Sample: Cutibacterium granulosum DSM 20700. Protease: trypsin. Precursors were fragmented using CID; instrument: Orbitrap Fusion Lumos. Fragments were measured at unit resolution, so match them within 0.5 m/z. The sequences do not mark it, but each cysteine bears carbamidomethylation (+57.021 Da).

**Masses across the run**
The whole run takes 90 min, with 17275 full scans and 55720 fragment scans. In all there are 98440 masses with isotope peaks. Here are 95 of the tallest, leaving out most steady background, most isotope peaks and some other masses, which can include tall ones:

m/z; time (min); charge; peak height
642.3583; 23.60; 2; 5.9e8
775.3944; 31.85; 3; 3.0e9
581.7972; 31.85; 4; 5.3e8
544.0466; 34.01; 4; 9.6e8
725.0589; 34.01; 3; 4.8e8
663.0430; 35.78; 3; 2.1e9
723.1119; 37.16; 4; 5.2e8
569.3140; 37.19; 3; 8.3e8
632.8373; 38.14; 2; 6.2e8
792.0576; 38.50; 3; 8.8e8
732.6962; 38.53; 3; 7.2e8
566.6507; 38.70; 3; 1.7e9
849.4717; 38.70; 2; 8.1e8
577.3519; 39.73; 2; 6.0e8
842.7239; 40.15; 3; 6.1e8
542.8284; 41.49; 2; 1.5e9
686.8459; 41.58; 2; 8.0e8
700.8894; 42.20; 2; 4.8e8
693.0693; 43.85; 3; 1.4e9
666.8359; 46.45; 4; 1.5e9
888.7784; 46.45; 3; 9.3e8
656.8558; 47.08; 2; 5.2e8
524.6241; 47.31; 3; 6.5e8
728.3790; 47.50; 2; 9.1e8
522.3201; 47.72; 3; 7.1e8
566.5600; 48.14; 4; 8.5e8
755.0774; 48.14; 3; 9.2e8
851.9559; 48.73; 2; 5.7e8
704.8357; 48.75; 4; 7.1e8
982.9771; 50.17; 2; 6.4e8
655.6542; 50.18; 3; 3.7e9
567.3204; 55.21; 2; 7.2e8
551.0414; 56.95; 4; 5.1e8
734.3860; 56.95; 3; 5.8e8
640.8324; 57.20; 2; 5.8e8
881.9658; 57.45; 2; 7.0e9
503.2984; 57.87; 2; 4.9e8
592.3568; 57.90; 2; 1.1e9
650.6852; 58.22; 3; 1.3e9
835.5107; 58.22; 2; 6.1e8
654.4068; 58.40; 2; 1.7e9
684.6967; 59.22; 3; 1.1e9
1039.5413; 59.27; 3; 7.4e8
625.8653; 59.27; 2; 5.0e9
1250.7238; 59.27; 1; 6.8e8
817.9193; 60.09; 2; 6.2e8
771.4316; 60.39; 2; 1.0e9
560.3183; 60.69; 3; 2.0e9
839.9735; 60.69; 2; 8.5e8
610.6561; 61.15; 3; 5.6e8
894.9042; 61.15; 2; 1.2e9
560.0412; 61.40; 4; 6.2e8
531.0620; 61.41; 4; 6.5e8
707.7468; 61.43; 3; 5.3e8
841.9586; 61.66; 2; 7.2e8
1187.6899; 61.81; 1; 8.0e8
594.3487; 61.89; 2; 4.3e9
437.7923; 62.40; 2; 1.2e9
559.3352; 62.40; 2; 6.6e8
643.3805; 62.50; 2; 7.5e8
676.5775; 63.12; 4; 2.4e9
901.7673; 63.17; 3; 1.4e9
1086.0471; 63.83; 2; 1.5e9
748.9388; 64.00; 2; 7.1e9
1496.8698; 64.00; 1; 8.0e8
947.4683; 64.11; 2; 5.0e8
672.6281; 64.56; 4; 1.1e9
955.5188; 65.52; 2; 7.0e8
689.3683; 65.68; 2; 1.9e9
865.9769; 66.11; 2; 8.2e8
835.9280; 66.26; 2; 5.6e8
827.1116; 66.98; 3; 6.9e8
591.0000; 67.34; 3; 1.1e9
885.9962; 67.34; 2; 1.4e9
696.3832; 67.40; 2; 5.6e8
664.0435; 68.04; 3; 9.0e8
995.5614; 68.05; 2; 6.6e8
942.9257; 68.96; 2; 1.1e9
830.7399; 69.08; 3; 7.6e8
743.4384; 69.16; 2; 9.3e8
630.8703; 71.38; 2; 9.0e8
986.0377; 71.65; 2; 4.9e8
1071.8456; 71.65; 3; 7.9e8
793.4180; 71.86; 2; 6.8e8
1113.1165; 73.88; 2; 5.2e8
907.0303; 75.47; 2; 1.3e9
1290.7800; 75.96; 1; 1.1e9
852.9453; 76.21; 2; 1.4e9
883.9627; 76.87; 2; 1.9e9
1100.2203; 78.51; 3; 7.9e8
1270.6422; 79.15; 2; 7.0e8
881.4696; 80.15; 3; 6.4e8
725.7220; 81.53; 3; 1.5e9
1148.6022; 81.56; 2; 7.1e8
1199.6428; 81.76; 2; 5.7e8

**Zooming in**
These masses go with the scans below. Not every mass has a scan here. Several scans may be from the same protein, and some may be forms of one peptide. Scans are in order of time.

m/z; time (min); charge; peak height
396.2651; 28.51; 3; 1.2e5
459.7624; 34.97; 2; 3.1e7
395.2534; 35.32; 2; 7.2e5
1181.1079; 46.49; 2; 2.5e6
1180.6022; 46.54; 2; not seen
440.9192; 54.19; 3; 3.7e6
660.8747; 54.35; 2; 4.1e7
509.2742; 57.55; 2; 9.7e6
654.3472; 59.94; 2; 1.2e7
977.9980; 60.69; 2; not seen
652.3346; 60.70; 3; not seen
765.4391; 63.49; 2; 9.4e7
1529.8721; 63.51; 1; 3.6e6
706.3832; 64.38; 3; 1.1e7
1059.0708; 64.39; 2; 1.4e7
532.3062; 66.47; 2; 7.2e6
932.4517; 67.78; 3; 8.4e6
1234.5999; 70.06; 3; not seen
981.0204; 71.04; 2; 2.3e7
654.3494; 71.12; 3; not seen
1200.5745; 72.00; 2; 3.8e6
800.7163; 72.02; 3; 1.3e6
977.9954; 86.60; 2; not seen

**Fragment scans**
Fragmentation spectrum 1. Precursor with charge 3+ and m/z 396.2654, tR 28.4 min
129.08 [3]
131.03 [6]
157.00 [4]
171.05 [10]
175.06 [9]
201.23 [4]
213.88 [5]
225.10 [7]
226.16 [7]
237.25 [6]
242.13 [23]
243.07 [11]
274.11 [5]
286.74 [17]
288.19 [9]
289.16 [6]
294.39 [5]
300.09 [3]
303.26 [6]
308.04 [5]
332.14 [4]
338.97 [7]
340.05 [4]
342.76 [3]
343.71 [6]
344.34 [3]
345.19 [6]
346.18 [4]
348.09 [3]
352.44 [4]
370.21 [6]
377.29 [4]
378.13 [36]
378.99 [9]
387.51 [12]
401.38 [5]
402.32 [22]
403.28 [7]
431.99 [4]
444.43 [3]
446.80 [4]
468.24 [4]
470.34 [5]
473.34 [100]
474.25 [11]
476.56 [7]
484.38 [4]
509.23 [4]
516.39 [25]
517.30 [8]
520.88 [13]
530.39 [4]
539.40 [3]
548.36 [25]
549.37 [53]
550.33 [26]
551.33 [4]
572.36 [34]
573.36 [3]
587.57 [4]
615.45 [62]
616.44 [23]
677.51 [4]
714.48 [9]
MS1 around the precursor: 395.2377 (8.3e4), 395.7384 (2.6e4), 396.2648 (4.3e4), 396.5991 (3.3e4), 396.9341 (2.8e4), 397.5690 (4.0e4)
Suggested sequence: LRVFVVAVRK
Match confidence: 0.99
Protein: Transcription termination/antitermination protein NusA (nusA, U1F928)
Assignments:
* 303.26 = y2
* 402.32 = y3
* 473.34 = y4
* 572.36 = y5
* 286.74 = y5²⁺
* 516.39 = b4
* 615.45 = b5
* 714.48 = b6
* 520.88 = b9²⁺
* 242.13 = a2
* 403.28 = y3 isotope
* 474.25 = y4 isotope
* 517.30 = b4 isotope
* 573.36 = y5 isotope
* 616.44 = b5 isotope

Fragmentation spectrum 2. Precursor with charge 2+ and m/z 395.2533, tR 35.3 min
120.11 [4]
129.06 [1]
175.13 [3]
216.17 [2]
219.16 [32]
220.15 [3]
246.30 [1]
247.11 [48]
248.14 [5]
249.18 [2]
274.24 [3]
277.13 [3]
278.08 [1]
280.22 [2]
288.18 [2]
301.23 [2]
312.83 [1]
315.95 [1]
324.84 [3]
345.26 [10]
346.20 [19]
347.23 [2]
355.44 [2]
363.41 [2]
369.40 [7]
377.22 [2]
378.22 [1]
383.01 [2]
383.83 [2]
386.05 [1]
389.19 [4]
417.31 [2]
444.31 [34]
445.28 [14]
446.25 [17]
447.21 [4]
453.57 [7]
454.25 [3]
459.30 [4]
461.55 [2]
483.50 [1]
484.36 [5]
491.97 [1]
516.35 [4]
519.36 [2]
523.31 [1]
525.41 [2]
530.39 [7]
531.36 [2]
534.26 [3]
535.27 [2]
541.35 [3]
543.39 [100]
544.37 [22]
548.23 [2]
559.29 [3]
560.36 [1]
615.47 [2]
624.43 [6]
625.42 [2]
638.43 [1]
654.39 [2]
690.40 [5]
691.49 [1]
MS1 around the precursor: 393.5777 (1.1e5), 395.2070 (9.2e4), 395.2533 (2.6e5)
Suggested sequence: VFVVAVR
Match confidence: 0.99
Protein: Transcription termination/antitermination protein NusA (nusA, U1F928)
Assignments:
* 175.13 = y1
* 274.24 = y2
* 345.26 = y3
* 444.31 = y4
* 543.39 = y5
* 690.40 = y6
* 247.11 = b2
* 346.20 = b3
* 516.35 = b5
* 525.41 = y5-H2O
* 219.16 = a2
* 120.11 = immonium F
* 544.37 = y5 isotope
* 691.49 = y6 isotope

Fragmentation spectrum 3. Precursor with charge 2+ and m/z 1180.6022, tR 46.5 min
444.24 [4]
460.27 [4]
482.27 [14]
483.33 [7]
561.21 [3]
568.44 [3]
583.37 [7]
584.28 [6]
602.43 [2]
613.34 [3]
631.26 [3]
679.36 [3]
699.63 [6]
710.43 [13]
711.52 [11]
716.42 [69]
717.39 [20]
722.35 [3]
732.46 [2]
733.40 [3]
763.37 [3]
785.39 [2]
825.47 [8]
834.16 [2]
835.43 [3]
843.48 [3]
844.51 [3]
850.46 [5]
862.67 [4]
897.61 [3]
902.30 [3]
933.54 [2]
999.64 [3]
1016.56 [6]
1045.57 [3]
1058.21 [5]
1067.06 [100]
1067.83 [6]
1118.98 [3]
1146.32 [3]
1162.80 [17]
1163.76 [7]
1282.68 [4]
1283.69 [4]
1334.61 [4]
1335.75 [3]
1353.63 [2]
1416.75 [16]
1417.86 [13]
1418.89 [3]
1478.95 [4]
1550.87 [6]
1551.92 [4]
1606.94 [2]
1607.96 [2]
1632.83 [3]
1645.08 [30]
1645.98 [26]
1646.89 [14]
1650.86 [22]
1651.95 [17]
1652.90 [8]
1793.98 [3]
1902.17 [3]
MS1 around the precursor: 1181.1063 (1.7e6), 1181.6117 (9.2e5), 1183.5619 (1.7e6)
Suggested sequence: IDIRPDTPVAPGTPVDGAQPGMR
Match confidence: 0.90
Protein: Transcription termination/antitermination protein NusA (nusA, U1F928)
Assignments:
* 460.27 = y4
* 716.42 = y7
* 1282.68 = y13
* 1353.63 = y14
* 1650.86 = y17
* 710.43 = b6
* 1645.08 = b16
* 1632.83 = y17-H2O
* 717.39 = y7 isotope
* 1645.98 = b16 isotope
* 1651.95 = y17 isotope

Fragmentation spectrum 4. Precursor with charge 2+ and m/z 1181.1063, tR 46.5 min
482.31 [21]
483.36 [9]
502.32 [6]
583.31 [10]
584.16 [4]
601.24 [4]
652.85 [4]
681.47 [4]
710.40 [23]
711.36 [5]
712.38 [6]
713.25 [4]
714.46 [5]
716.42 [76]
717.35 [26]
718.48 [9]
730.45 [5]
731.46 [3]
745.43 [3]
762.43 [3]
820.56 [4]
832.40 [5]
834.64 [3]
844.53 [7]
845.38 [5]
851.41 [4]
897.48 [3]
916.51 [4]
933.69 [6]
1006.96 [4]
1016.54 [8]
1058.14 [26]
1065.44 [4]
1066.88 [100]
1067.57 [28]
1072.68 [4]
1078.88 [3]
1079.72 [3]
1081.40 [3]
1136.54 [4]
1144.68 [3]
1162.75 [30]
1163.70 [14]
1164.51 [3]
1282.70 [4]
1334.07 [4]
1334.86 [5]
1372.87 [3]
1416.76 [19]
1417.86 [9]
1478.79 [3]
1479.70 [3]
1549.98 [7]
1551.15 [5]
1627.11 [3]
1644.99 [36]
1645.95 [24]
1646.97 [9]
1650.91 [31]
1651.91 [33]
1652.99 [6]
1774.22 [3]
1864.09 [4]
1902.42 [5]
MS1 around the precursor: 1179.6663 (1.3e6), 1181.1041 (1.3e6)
Suggested sequence: IDIRPDTPVAPGTPVDGAQPGMR isolated at M+1
Match confidence: 0.45
Alternatives: IDIRPDTPVAPGTPVDGAQ(deam)PGMR (0.05)
Protein: Transcription termination/antitermination protein NusA (nusA, U1F928), if the peptide is right
Assignments for the leading candidate:
* 716.42 = y7
* 1282.70 = y13
* 1549.98 = y16
* 1650.91 = y17
* 1066.88 = y21²⁺
* 710.40 = b6
* 1644.99 = b16
* 711.36 = b6 isotope
* 717.35 = y7 isotope
* 1551.15 = y16 isotope
* 1645.95 = b16 isotope
* 1651.91 = y17 isotope

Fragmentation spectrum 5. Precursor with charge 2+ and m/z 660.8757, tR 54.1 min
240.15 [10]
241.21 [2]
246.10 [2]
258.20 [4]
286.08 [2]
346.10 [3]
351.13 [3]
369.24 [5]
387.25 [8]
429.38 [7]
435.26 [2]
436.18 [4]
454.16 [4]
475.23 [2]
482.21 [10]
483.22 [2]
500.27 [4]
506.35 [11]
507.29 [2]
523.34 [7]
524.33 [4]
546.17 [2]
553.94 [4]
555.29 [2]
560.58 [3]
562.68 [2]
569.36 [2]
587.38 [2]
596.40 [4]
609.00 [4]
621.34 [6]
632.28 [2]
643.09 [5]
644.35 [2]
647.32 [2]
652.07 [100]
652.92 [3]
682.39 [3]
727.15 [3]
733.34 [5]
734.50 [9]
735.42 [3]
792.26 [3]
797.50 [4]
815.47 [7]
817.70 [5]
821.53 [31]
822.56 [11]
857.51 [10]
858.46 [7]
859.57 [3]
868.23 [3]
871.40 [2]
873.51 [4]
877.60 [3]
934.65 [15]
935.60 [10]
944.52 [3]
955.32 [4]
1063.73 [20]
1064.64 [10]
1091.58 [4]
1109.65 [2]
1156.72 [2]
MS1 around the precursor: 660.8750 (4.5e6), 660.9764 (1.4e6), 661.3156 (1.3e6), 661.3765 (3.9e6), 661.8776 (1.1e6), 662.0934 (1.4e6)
Suggested sequence: EKEISLDFLVK
Match confidence: 0.99
Protein: Transcription termination/antitermination protein NusA (nusA, U1F928)
Assignments:
* 246.10 = y2
* 506.35 = y4
* 621.34 = y5
* 734.50 = y6
* 821.53 = y7
* 934.65 = y8
* 1063.73 = y9
* 596.40 = y10²⁺
* 258.20 = b2
* 387.25 = b3
* 500.27 = b4
* 587.38 = b5
* 815.47 = b7
* 240.15 = b2-H2O
* 369.24 = b3-H2O
* 569.36 = b5-H2O
* 682.39 = b6-H2O
* 797.50 = b7-H2O
* 944.52 = b8-H2O
* 1156.72 = b10-H2O
* 482.21 = b4-H2O or b8²⁺
* 652.07 = parent-H2O²⁺
* 507.29 = y4 isotope
* 735.42 = y6 isotope
* 822.56 = y7 isotope
* 935.60 = y8 isotope
* 1064.64 = y9 isotope

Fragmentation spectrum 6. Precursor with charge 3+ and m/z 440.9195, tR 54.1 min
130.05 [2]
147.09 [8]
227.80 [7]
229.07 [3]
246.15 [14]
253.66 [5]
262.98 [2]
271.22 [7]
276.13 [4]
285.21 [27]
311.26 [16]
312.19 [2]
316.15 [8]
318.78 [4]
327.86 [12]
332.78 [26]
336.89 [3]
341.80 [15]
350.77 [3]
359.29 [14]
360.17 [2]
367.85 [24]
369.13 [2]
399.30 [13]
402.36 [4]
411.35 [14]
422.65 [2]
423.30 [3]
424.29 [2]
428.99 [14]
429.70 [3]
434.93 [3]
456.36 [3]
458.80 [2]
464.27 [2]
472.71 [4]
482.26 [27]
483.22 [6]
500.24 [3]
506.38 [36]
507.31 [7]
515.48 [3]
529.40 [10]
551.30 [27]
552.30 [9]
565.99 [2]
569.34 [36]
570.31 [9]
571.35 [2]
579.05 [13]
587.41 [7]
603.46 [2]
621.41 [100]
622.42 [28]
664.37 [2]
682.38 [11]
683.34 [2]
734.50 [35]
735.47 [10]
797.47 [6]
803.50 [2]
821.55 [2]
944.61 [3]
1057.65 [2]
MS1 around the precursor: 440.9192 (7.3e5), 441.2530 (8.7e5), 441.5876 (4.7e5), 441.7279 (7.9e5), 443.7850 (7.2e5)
Same neutral mass as scan 5, at another charge and at about the same time. Recurring here: that scan's b4, y2, y4, y5, y6 and y7.
Suggested sequence: EKEISLDFLVK
Match confidence: 0.99
Protein: Transcription termination/antitermination protein NusA (nusA, U1F928)
Assignments:
* 147.09 = y1
* 246.15 = y2
* 359.29 = y3
* 506.38 = y4
* 253.66 = y4²⁺
* 621.41 = y5
* 311.26 = y5²⁺
* 734.50 = y6
* 367.85 = y6²⁺
* 821.55 = y7
* 411.35 = y7²⁺
* 500.24 = b4
* 350.77 = b6²⁺
* 402.36 = y7-H2O²⁺
* 458.80 = y8-H2O²⁺
* 569.34 = b5-H2O
* 285.21 = b5-H2O²⁺
* 682.38 = b6-H2O
* 341.80 = b6-H2O²⁺
* 797.47 = b7-H2O
* 399.30 = b7-H2O²⁺
* 1057.65 = b9-H2O
* 529.40 = b9-H2O²⁺
* 579.05 = b10-H2O²⁺
* 360.17 = y3 isotope
* 507.31 = y4 isotope
* 570.31 = b5-H2O isotope
* 622.42 = y5 isotope
* 735.47 = y6 isotope

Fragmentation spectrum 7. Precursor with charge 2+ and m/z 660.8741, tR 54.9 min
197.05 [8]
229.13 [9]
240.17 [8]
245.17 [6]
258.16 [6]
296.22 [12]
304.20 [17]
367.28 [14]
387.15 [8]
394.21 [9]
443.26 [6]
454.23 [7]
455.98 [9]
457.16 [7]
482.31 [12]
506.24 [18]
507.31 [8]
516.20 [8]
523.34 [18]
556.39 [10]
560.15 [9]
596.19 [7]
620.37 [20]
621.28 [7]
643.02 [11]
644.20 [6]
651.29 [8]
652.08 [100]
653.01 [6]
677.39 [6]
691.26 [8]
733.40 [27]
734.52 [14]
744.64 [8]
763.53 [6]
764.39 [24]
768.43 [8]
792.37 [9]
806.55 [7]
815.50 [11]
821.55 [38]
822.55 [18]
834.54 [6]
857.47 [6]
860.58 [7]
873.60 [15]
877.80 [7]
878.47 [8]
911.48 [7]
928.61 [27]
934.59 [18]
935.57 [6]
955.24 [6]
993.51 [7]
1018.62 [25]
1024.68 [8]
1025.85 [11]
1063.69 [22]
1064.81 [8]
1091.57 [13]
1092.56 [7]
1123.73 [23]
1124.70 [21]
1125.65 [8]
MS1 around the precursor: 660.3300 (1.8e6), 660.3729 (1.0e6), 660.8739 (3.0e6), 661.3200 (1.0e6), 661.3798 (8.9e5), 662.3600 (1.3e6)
Same precursor as scan 5. Shared peaks include scan 5's b2, b3, b7, y6, y7, y8 and y9.
Suggested sequence: EKEISLDFLVK
Match confidence: 0.99
Protein: Transcription termination/antitermination protein NusA (nusA, U1F928)
Assignments:
* 734.52 = y6
* 821.55 = y7
* 934.59 = y8
* 1063.69 = y9
* 258.16 = b2
* 387.15 = b3
* 815.50 = b7
* 229.13 = y2-NH3
* 240.17 = b2-H2O
* 482.31 = b4-H2O
* 652.08 = parent-H2O²⁺
* 822.55 = y7 isotope
* 935.57 = y8 isotope
* 1064.81 = y9 isotope

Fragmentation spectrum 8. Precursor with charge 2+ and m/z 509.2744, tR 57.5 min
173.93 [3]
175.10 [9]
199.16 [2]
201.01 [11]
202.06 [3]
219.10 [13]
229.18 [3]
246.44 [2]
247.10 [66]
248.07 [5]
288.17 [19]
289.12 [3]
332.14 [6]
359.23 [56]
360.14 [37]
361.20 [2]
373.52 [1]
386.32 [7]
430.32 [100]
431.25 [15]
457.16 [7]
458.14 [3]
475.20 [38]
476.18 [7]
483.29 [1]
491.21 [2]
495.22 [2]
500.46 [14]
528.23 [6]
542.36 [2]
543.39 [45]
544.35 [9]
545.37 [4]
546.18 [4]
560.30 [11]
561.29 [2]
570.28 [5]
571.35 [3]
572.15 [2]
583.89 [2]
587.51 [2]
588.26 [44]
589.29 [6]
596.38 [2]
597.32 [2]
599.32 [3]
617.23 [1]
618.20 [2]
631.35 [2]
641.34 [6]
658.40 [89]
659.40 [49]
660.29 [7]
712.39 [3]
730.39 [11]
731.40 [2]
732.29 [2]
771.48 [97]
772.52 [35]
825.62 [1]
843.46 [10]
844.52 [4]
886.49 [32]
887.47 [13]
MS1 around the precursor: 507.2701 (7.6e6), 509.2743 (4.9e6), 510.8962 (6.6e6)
Suggested sequence: MDIDLAALR
Match confidence: 0.99
Protein: Transcription termination/antitermination protein NusA (nusA, U1F928)
Assignments:
* 175.10 = y1
* 288.17 = y2
* 359.23 = y3
* 430.32 = y4
* 543.39 = y5
* 658.40 = y6
* 771.48 = y7
* 386.32 = y7²⁺
* 886.49 = y8
* 247.10 = b2
* 475.20 = b4
* 588.26 = b5
* 730.39 = b7
* 843.46 = b8
* 229.18 = b2-H2O
* 457.16 = b4-H2O
* 570.28 = b5-H2O
* 712.39 = b7-H2O
* 219.10 = a2
* 332.14 = a3
* 560.30 = a5
* 631.35 = a6
* 500.46 = parent-H2O²⁺
* 431.25 = y4 isotope
* 458.14 = b4-H2O isotope
* 476.18 = b4 isotope
* 544.35 = y5 isotope
* 589.29 = b5 isotope
* 731.40 = b7 isotope
* 772.52 = y7 isotope
* 844.52 = b8 isotope
* 887.47 = y8 isotope

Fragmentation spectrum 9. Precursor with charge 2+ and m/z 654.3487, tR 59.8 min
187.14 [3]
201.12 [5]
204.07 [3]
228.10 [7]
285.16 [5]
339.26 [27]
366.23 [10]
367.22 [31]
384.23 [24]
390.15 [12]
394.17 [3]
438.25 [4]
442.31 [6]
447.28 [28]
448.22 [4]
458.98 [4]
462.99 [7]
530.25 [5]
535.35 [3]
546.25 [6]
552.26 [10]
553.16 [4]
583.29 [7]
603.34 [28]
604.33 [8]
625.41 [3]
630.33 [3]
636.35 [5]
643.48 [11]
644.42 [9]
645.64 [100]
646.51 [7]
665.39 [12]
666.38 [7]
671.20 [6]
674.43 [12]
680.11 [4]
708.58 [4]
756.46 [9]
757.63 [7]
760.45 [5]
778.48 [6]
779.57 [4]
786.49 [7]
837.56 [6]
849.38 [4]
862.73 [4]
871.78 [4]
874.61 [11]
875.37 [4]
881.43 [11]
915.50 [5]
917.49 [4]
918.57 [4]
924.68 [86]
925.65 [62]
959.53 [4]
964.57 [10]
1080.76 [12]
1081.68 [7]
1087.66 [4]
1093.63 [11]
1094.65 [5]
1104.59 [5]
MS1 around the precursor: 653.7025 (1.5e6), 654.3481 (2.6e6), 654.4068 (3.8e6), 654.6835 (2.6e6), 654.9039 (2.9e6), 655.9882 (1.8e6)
Suggested sequence: TLEDALLNAYGK
Match confidence: 0.99
Protein: Transcription termination/antitermination protein NusA (nusA, U1F928)
Assignments:
* 204.07 = y2
* 367.22 = y3
* 438.25 = y4
* 552.26 = y5
* 665.39 = y6
* 778.48 = y7
* 390.15 = y7²⁺
* 964.57 = y9
* 1093.63 = y10
* 530.25 = b5
* 643.48 = b6
* 756.46 = b7
* 1104.59 = b10
* 535.35 = y5-NH3
* 760.45 = y7-H2O
* 625.41 = b6-H2O
* 1087.66 = b10-NH3
* 645.64 = parent-H2O²⁺
* 553.16 = y5 isotope
* 666.38 = y6 isotope
* 1094.65 = y10 isotope

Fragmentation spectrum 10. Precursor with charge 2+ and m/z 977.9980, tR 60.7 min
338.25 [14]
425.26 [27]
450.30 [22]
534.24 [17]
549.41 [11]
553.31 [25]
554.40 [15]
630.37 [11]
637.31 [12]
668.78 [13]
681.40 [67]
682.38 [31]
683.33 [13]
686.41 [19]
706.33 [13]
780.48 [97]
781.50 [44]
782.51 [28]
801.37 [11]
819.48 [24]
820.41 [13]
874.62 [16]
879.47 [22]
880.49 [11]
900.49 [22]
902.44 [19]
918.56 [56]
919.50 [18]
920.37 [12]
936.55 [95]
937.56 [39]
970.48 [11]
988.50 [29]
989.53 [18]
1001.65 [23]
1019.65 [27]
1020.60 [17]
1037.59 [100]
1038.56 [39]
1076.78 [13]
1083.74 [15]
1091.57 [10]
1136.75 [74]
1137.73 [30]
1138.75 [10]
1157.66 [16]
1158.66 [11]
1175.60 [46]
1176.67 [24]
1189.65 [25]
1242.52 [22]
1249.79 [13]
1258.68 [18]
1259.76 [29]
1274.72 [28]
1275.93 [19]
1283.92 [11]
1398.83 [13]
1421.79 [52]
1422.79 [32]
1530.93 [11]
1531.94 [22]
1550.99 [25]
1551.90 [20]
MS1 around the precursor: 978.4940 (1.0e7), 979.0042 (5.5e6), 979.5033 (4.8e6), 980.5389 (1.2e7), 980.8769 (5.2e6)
Suggested sequence: FSAVEGDIVTGVVQQSYR
Match confidence: 0.99
Protein: Transcription termination/antitermination protein NusA (nusA, U1F928)
Assignments:
* 338.25 = y2
* 425.26 = y3
* 553.31 = y4
* 681.40 = y5
* 780.48 = y6
* 879.47 = y7
* 936.55 = y8
* 1037.59 = y9
* 1136.75 = y10
* 1249.79 = y11
* 1421.79 = y13
* 534.24 = b5
* 706.33 = b7
* 819.48 = b8
* 918.56 = b9
* 1019.65 = b10
* 1175.60 = b12
* 1274.72 = b13
* 1530.93 = b15
* 801.37 = b8-H2O
* 900.49 = b9-H2O
* 1001.65 = b10-H2O
* 1157.66 = b12-H2O
* 682.38 = y5 isotope
* 781.50 = y6 isotope
* 820.41 = b8 isotope
* 880.49 = y7 isotope
* 937.56 = y8 isotope
* 1038.56 = y9 isotope
* 1137.73 = y10 isotope
* 1158.66 = b12-H2O isotope
* 1176.67 = b12 isotope
* 1422.79 = y13 isotope

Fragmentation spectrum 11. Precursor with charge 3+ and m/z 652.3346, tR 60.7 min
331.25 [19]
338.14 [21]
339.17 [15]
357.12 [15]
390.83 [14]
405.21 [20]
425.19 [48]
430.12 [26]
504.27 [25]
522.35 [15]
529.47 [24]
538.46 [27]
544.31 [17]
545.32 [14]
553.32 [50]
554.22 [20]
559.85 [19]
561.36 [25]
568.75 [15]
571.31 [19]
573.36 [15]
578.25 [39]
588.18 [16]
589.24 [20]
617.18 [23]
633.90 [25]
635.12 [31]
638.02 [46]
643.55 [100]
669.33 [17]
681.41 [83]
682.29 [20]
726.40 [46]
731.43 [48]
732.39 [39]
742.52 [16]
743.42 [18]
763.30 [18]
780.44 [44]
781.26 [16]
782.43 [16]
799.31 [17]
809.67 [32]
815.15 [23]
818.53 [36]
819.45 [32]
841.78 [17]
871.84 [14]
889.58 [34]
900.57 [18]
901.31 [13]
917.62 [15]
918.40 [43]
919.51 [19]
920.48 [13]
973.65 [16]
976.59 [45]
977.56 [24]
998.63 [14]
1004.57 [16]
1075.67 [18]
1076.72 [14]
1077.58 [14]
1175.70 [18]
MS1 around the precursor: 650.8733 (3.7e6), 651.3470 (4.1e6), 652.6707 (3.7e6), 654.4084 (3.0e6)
The same neutral mass as scan 10, at another charge and at about the same time. Shared peaks include that scan's b9, b12, y2, y3, y4, y5 and y6.
Suggested sequence: FSAVEGDIVTGVVQQSYR
Match confidence: 0.99
Protein: Transcription termination/antitermination protein NusA (nusA, U1F928)
Assignments:
* 338.14 = y2
* 425.19 = y3
* 553.32 = y4
* 681.41 = y5
* 780.44 = y6
* 390.83 = y6²⁺
* 568.75 = y10²⁺
* 405.21 = b4
* 918.40 = b9
* 1175.70 = b12
* 638.02 = b13²⁺
* 809.67 = b16²⁺
* 554.22 = y4 isotope
* 682.29 = y5 isotope
* 781.26 = y6 isotope

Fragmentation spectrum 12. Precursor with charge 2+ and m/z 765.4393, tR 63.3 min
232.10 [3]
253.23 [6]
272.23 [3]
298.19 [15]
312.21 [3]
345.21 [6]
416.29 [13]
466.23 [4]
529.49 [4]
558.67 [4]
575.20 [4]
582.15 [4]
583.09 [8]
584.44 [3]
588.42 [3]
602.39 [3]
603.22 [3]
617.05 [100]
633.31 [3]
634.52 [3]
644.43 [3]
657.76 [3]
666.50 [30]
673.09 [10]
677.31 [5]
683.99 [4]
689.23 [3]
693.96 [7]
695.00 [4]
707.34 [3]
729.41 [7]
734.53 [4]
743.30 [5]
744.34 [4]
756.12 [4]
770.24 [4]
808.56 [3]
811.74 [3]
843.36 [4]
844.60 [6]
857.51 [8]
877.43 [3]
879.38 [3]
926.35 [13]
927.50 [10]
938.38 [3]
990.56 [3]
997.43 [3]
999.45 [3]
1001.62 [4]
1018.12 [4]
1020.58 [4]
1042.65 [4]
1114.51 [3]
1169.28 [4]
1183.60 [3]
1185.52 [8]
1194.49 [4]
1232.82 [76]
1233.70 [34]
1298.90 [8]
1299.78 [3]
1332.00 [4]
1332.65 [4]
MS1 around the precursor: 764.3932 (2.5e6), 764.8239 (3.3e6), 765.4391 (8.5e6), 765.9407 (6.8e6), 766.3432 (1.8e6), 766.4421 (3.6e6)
Suggested sequence: VVVPDYQLSLAIGR
Match confidence: 0.99
Protein: Transcription termination/antitermination protein NusA (nusA, U1F928)
Assignments:
* 232.10 = y2
* 345.21 = y3
* 416.29 = y4
* 729.41 = y7
* 857.51 = y8
* 1020.58 = y9
* 1232.82 = y11
* 617.05 = y11²⁺
* 666.50 = y12²⁺
* 298.19 = b3
* 1001.62 = b9
* 1114.51 = b10
* 1185.52 = b11
* 1298.90 = b12
* 1233.70 = y11 isotope
* 1299.78 = b12 isotope

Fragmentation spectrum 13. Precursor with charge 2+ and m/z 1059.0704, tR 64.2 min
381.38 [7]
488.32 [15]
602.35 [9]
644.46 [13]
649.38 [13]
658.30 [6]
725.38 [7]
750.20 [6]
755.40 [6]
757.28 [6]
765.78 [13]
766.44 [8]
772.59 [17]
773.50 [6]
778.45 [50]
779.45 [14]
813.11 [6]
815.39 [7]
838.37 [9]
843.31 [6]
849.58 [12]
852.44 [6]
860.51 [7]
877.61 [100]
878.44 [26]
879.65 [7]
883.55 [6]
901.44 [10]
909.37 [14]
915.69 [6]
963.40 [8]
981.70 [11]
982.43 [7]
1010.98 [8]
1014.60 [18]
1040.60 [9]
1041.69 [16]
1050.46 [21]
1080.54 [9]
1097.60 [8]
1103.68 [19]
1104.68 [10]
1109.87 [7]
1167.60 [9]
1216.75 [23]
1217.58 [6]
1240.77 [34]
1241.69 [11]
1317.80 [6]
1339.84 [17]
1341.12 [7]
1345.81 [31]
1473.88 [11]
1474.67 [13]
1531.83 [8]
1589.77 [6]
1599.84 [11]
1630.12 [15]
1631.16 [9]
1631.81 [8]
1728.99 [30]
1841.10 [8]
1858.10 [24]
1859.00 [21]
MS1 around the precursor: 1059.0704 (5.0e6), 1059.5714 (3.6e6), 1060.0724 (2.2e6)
Suggested sequence: RLFTMEVPEIEQGVVEIK
Match confidence: 0.99
Protein: Transcription termination/antitermination protein NusA (nusA, U1F928)
Assignments:
* 488.32 = y4
* 644.46 = y6
* 772.59 = y7
* 901.44 = y8
* 1014.60 = y9
* 1240.77 = y11
* 1339.84 = y12
* 1599.84 = y14
* 649.38 = b5
* 778.45 = b6
* 877.61 = b7
* 1103.68 = b9
* 1216.75 = b10
* 1345.81 = b11
* 1473.88 = b12
* 1728.99 = b15
* 1858.10 = b16
* 755.40 = y7-NH3
* 883.55 = y8-H2O
* 915.69 = y16-H2O²⁺
* 860.51 = b7-NH3
* 1841.10 = b16-NH3
* 849.58 = a7
* 1317.80 = a11
* 1050.46 = parent-H2O²⁺
* 773.50 = y7 isotope
* 779.45 = b6 isotope
* 878.44 = b7 isotope
* 1104.68 = b9 isotope
* 1217.58 = b10 isotope
* 1241.69 = y11 isotope
* 1859.00 = b16 isotope

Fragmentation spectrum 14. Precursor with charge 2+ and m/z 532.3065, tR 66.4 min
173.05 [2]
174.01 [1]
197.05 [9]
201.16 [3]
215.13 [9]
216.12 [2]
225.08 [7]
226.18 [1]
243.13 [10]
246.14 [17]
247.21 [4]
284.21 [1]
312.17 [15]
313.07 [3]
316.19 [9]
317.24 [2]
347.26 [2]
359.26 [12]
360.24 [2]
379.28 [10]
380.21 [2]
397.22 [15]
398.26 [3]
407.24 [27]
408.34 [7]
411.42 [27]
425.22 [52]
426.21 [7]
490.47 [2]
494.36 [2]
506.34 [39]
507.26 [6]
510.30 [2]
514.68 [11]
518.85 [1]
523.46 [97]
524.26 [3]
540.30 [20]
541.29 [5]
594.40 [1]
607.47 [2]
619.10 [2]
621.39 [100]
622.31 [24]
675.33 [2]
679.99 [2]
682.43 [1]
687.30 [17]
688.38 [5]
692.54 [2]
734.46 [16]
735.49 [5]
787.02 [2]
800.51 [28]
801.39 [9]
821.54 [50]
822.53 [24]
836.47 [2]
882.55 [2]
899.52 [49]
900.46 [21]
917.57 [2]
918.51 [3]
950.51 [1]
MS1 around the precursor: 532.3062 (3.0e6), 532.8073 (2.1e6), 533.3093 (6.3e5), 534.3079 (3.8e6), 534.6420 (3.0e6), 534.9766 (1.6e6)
Against scan 6, the neutral mass is about 257.14 Da lighter. Shared peaks include that scan's y2, y3, y4, y5, y6, y7 and y7²⁺. Shifted by that mass: scan 6's b4 to 243.13 (b2 here).
Suggested sequence: EISLDFLVK
Match confidence: 0.99
Protein: Transcription termination/antitermination protein NusA (nusA, U1F928)
Assignments:
* 246.14 = y2
* 359.26 = y3
* 506.34 = y4
* 621.39 = y5
* 734.46 = y6
* 821.54 = y7
* 411.42 = y7²⁺
* 243.13 = b2
* 225.08 = b2-H2O
* 312.17 = b3-H2O
* 425.22 = b4-H2O
* 540.30 = b5-H2O
* 687.30 = b6-H2O
* 800.51 = b7-H2O
* 899.52 = b8-H2O
* 215.13 = a2
* 523.46 = parent-H2O²⁺
* 360.24 = y3 isotope
* 426.21 = b4-H2O isotope
* 507.26 = y4 isotope
* 622.31 = y5 isotope
* 688.38 = b6-H2O isotope
* 735.49 = y6 isotope
* 801.39 = b7-H2O isotope
* 822.53 = y7 isotope
* 900.46 = b8-H2O isotope

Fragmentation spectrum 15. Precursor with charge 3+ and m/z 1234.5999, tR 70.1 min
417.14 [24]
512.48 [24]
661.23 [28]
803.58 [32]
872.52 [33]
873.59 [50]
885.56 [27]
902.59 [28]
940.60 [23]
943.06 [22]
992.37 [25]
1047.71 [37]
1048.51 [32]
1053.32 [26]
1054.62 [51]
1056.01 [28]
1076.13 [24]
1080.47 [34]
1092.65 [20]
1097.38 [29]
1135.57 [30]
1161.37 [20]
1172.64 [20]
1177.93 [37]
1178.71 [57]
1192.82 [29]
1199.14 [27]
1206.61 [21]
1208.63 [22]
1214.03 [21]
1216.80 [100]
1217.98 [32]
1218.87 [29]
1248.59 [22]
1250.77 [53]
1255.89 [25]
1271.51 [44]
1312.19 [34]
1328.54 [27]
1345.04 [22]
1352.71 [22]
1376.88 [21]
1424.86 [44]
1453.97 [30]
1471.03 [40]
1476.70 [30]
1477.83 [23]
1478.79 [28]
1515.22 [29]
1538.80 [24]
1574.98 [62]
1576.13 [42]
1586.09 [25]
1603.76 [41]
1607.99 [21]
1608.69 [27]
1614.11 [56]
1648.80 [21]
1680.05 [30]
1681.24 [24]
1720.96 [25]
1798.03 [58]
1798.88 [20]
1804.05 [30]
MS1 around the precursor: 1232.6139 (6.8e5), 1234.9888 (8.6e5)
Suggested sequence: no confident match

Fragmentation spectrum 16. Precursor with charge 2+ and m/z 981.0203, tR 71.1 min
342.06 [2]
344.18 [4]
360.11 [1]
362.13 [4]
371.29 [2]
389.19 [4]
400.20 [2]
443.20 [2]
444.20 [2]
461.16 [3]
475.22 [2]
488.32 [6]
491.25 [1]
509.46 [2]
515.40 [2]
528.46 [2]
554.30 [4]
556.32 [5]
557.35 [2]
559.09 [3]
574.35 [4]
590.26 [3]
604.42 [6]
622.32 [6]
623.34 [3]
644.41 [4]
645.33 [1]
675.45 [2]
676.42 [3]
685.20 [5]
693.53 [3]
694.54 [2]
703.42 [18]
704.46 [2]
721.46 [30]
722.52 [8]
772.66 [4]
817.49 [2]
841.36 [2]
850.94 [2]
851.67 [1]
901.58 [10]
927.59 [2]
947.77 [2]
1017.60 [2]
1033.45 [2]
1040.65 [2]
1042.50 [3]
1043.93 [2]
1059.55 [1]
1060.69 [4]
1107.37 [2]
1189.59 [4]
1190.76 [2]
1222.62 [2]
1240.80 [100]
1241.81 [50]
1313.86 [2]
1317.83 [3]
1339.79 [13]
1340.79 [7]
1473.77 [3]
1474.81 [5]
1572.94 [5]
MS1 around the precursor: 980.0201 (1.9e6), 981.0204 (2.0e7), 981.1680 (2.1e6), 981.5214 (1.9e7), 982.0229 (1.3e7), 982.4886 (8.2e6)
Relative to scan 13, this peptide measures about 156.10 Da lighter. Recurring here: that scan's y4, y6, y7, y8, y11 and y12. Shifted by that mass: that scan's b6 to 622.32 (b5 here), b7 to 721.46 (b6 here), b10 to 1060.69 (b9 here), b11 to 1189.59 (b10 here), b12 to 1317.83 (b11 here).
Suggested sequence: LFTMEVPEIEQGVVEIK
Match confidence: 0.99
Protein: Transcription termination/antitermination protein NusA (nusA, U1F928)
Assignments:
* 389.19 = y3
* 488.32 = y4
* 644.41 = y6
* 772.66 = y7
* 901.58 = y8
* 1240.80 = y11
* 1339.79 = y12
* 362.13 = b3
* 622.32 = b5
* 721.46 = b6
* 1060.69 = b9
* 1189.59 = b10
* 1317.83 = b11
* 1473.77 = b13
* 1572.94 = b14
* 1222.62 = y11-H2O
* 344.18 = b3-H2O
* 475.22 = b4-H2O
* 604.42 = b5-H2O
* 703.42 = b6-H2O
* 1042.50 = b9-H2O
* 693.53 = a6
* 623.34 = b5 isotope
* 645.33 = y6 isotope
* 704.46 = b6-H2O isotope
* 722.52 = b6 isotope
* 1190.76 = b10 isotope
* 1241.81 = y11 isotope
* 1340.79 = y12 isotope

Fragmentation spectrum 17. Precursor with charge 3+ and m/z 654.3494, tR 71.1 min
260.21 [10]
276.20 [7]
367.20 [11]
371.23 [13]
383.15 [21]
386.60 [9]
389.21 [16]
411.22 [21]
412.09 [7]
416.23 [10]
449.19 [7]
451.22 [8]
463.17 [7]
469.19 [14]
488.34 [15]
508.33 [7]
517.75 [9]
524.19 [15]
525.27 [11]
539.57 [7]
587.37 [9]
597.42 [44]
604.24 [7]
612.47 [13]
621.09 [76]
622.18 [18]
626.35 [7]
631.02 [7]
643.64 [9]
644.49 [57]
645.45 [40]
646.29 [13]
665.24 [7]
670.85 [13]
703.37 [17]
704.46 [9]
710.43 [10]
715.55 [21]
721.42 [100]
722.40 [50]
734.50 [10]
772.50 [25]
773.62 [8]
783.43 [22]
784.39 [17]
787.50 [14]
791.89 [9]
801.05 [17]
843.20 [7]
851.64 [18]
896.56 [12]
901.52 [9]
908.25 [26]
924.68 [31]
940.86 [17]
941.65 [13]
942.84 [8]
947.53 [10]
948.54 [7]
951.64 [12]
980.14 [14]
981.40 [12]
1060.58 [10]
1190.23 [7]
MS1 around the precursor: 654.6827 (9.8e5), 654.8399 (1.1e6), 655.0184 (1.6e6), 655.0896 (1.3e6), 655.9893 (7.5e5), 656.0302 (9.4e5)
The same neutral mass as scan 16, in a different charge state and at about the same time. The peaks in common include scan 16's b6, b9, y3, y4, y6, y7 and y8.
Suggested sequence: LFTMEVPEIEQGVVEIK
Match confidence: 0.99
Protein: Transcription termination/antitermination protein NusA (nusA, U1F928)
Assignments:
* 260.21 = y2
* 389.21 = y3
* 488.34 = y4
* 587.37 = y5
* 644.49 = y6
* 772.50 = y7
* 901.52 = y8
* 451.22 = y8²⁺
* 621.09 = y11²⁺
* 924.68 = y16²⁺
* 721.42 = b6
* 947.53 = b8
* 1060.58 = b9
* 851.64 = b15²⁺
* 908.25 = b16²⁺
* 371.23 = y3-H2O
* 626.35 = y6-H2O
* 604.24 = b5-H2O
* 703.37 = b6-H2O
* 704.46 = b6-H2O isotope
* 722.40 = b6 isotope
* 773.62 = y7 isotope
* 948.54 = b8 isotope

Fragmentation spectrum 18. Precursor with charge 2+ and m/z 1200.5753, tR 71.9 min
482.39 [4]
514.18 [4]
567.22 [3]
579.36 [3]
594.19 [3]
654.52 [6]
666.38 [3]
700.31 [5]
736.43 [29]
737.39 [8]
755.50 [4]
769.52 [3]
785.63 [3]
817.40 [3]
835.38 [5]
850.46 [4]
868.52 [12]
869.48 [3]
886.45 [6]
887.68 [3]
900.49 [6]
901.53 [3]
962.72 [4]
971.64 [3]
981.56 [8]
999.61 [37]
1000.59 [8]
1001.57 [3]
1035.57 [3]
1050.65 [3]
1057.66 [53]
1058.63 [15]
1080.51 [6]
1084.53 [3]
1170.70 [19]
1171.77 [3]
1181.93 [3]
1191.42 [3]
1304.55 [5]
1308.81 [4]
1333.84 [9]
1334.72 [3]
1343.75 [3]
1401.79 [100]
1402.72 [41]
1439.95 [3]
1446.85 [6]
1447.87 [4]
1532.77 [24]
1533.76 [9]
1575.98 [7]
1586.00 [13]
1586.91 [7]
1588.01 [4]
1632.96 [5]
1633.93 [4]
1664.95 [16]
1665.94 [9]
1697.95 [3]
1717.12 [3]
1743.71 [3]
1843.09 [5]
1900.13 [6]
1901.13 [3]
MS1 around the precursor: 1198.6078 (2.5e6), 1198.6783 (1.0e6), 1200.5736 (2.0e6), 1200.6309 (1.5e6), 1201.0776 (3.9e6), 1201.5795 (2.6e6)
Suggested sequence: VDLGGLEAIMPPDEQVPGEDYR
Match confidence: 0.90
Protein: Transcription termination/antitermination protein NusA (nusA, U1F928)
Assignments:
* 736.43 = y6
* 835.38 = y7
* 1401.79 = y12
* 1532.77 = y13
* 755.50 = b8
* 868.52 = b9
* 999.61 = b10
* 1308.81 = b13
* 1664.95 = b16
* 817.40 = y7-H2O
* 666.38 = b7-H2O
* 981.56 = b10-H2O
* 971.64 = a10
* 869.48 = b9 isotope
* 1000.59 = b10 isotope
* 1402.72 = y12 isotope
* 1533.76 = y13 isotope
* 1665.94 = b16 isotope

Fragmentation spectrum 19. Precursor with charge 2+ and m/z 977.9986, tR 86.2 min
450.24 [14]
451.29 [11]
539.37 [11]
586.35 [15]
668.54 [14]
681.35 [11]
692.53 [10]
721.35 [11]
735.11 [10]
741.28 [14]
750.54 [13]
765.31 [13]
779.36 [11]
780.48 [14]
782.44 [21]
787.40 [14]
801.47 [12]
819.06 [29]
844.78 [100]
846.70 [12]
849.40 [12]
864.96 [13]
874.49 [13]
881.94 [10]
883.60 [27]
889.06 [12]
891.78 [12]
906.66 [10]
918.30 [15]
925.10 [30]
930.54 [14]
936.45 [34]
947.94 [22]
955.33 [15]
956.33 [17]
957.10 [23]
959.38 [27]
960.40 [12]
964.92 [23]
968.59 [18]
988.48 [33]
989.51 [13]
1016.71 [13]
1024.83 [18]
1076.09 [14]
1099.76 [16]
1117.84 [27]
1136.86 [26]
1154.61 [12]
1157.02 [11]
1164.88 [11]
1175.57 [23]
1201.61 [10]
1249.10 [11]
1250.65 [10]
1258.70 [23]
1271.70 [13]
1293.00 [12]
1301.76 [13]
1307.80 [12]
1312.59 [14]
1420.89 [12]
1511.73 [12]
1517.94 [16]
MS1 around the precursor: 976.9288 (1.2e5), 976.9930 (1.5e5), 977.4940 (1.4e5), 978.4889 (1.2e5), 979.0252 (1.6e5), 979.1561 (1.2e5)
Same neutral mass as scan 11, in a different charge state, but 25 min later. Shared peaks include that scan's b12, y5 and y6.
Suggested sequence: FSAVEGDIVTGVVQQSYR
Match confidence: 0.90
Protein: Transcription termination/antitermination protein NusA (nusA, U1F928)
Assignments:
* 681.35 = y5
* 780.48 = y6
* 936.45 = y8
* 1175.57 = b12
* 801.47 = b8-H2O

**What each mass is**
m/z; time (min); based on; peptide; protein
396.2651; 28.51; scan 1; LRVFVVAVRK; nusA
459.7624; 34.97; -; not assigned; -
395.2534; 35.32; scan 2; VFVVAVR; nusA
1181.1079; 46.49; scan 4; IDIRPDTPVAPGTPVDGAQPGMR isolated at M+1 (only a guess); nusA, if the peptide is right
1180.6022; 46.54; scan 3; IDIRPDTPVAPGTPVDGAQPGMR; nusA
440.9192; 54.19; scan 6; EKEISLDFLVK; nusA
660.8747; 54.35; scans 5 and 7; EKEISLDFLVK; nusA
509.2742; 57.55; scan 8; MDIDLAALR; nusA
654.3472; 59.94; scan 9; TLEDALLNAYGK; nusA
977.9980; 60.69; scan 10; FSAVEGDIVTGVVQQSYR; nusA
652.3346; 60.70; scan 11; FSAVEGDIVTGVVQQSYR; nusA
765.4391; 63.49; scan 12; VVVPDYQLSLAIGR; nusA
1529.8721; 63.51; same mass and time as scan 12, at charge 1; VVVPDYQLSLAIGR; nusA
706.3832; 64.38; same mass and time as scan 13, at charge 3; RLFTMEVPEIEQGVVEIK; nusA
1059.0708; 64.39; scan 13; RLFTMEVPEIEQGVVEIK; nusA
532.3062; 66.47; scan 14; EISLDFLVK; nusA
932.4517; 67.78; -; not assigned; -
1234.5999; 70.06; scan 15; not assigned; -
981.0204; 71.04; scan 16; LFTMEVPEIEQGVVEIK; nusA
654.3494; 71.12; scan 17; LFTMEVPEIEQGVVEIK; nusA
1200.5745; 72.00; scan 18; VDLGGLEAIMPPDEQVPGEDYR; nusA
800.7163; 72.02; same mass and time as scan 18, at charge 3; VDLGGLEAIMPPDEQVPGEDYR; nusA
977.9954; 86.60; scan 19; FSAVEGDIVTGVVQQSYR; nusA

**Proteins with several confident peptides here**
- Scans 1, 2, 3, 5, 6, 7, 8, 9, 10, 11, 12, 13, 14, 16, 17, 18 and 19: 12 peptides of Transcription termination/antitermination protein NusA (nusA, U1F928). These scans cover residues 1-9, 14-36, 107-124, 131-152, 157-166, 185-202, 286-299 and 315-337 of its 342 residues. Scan 4 may belong here too.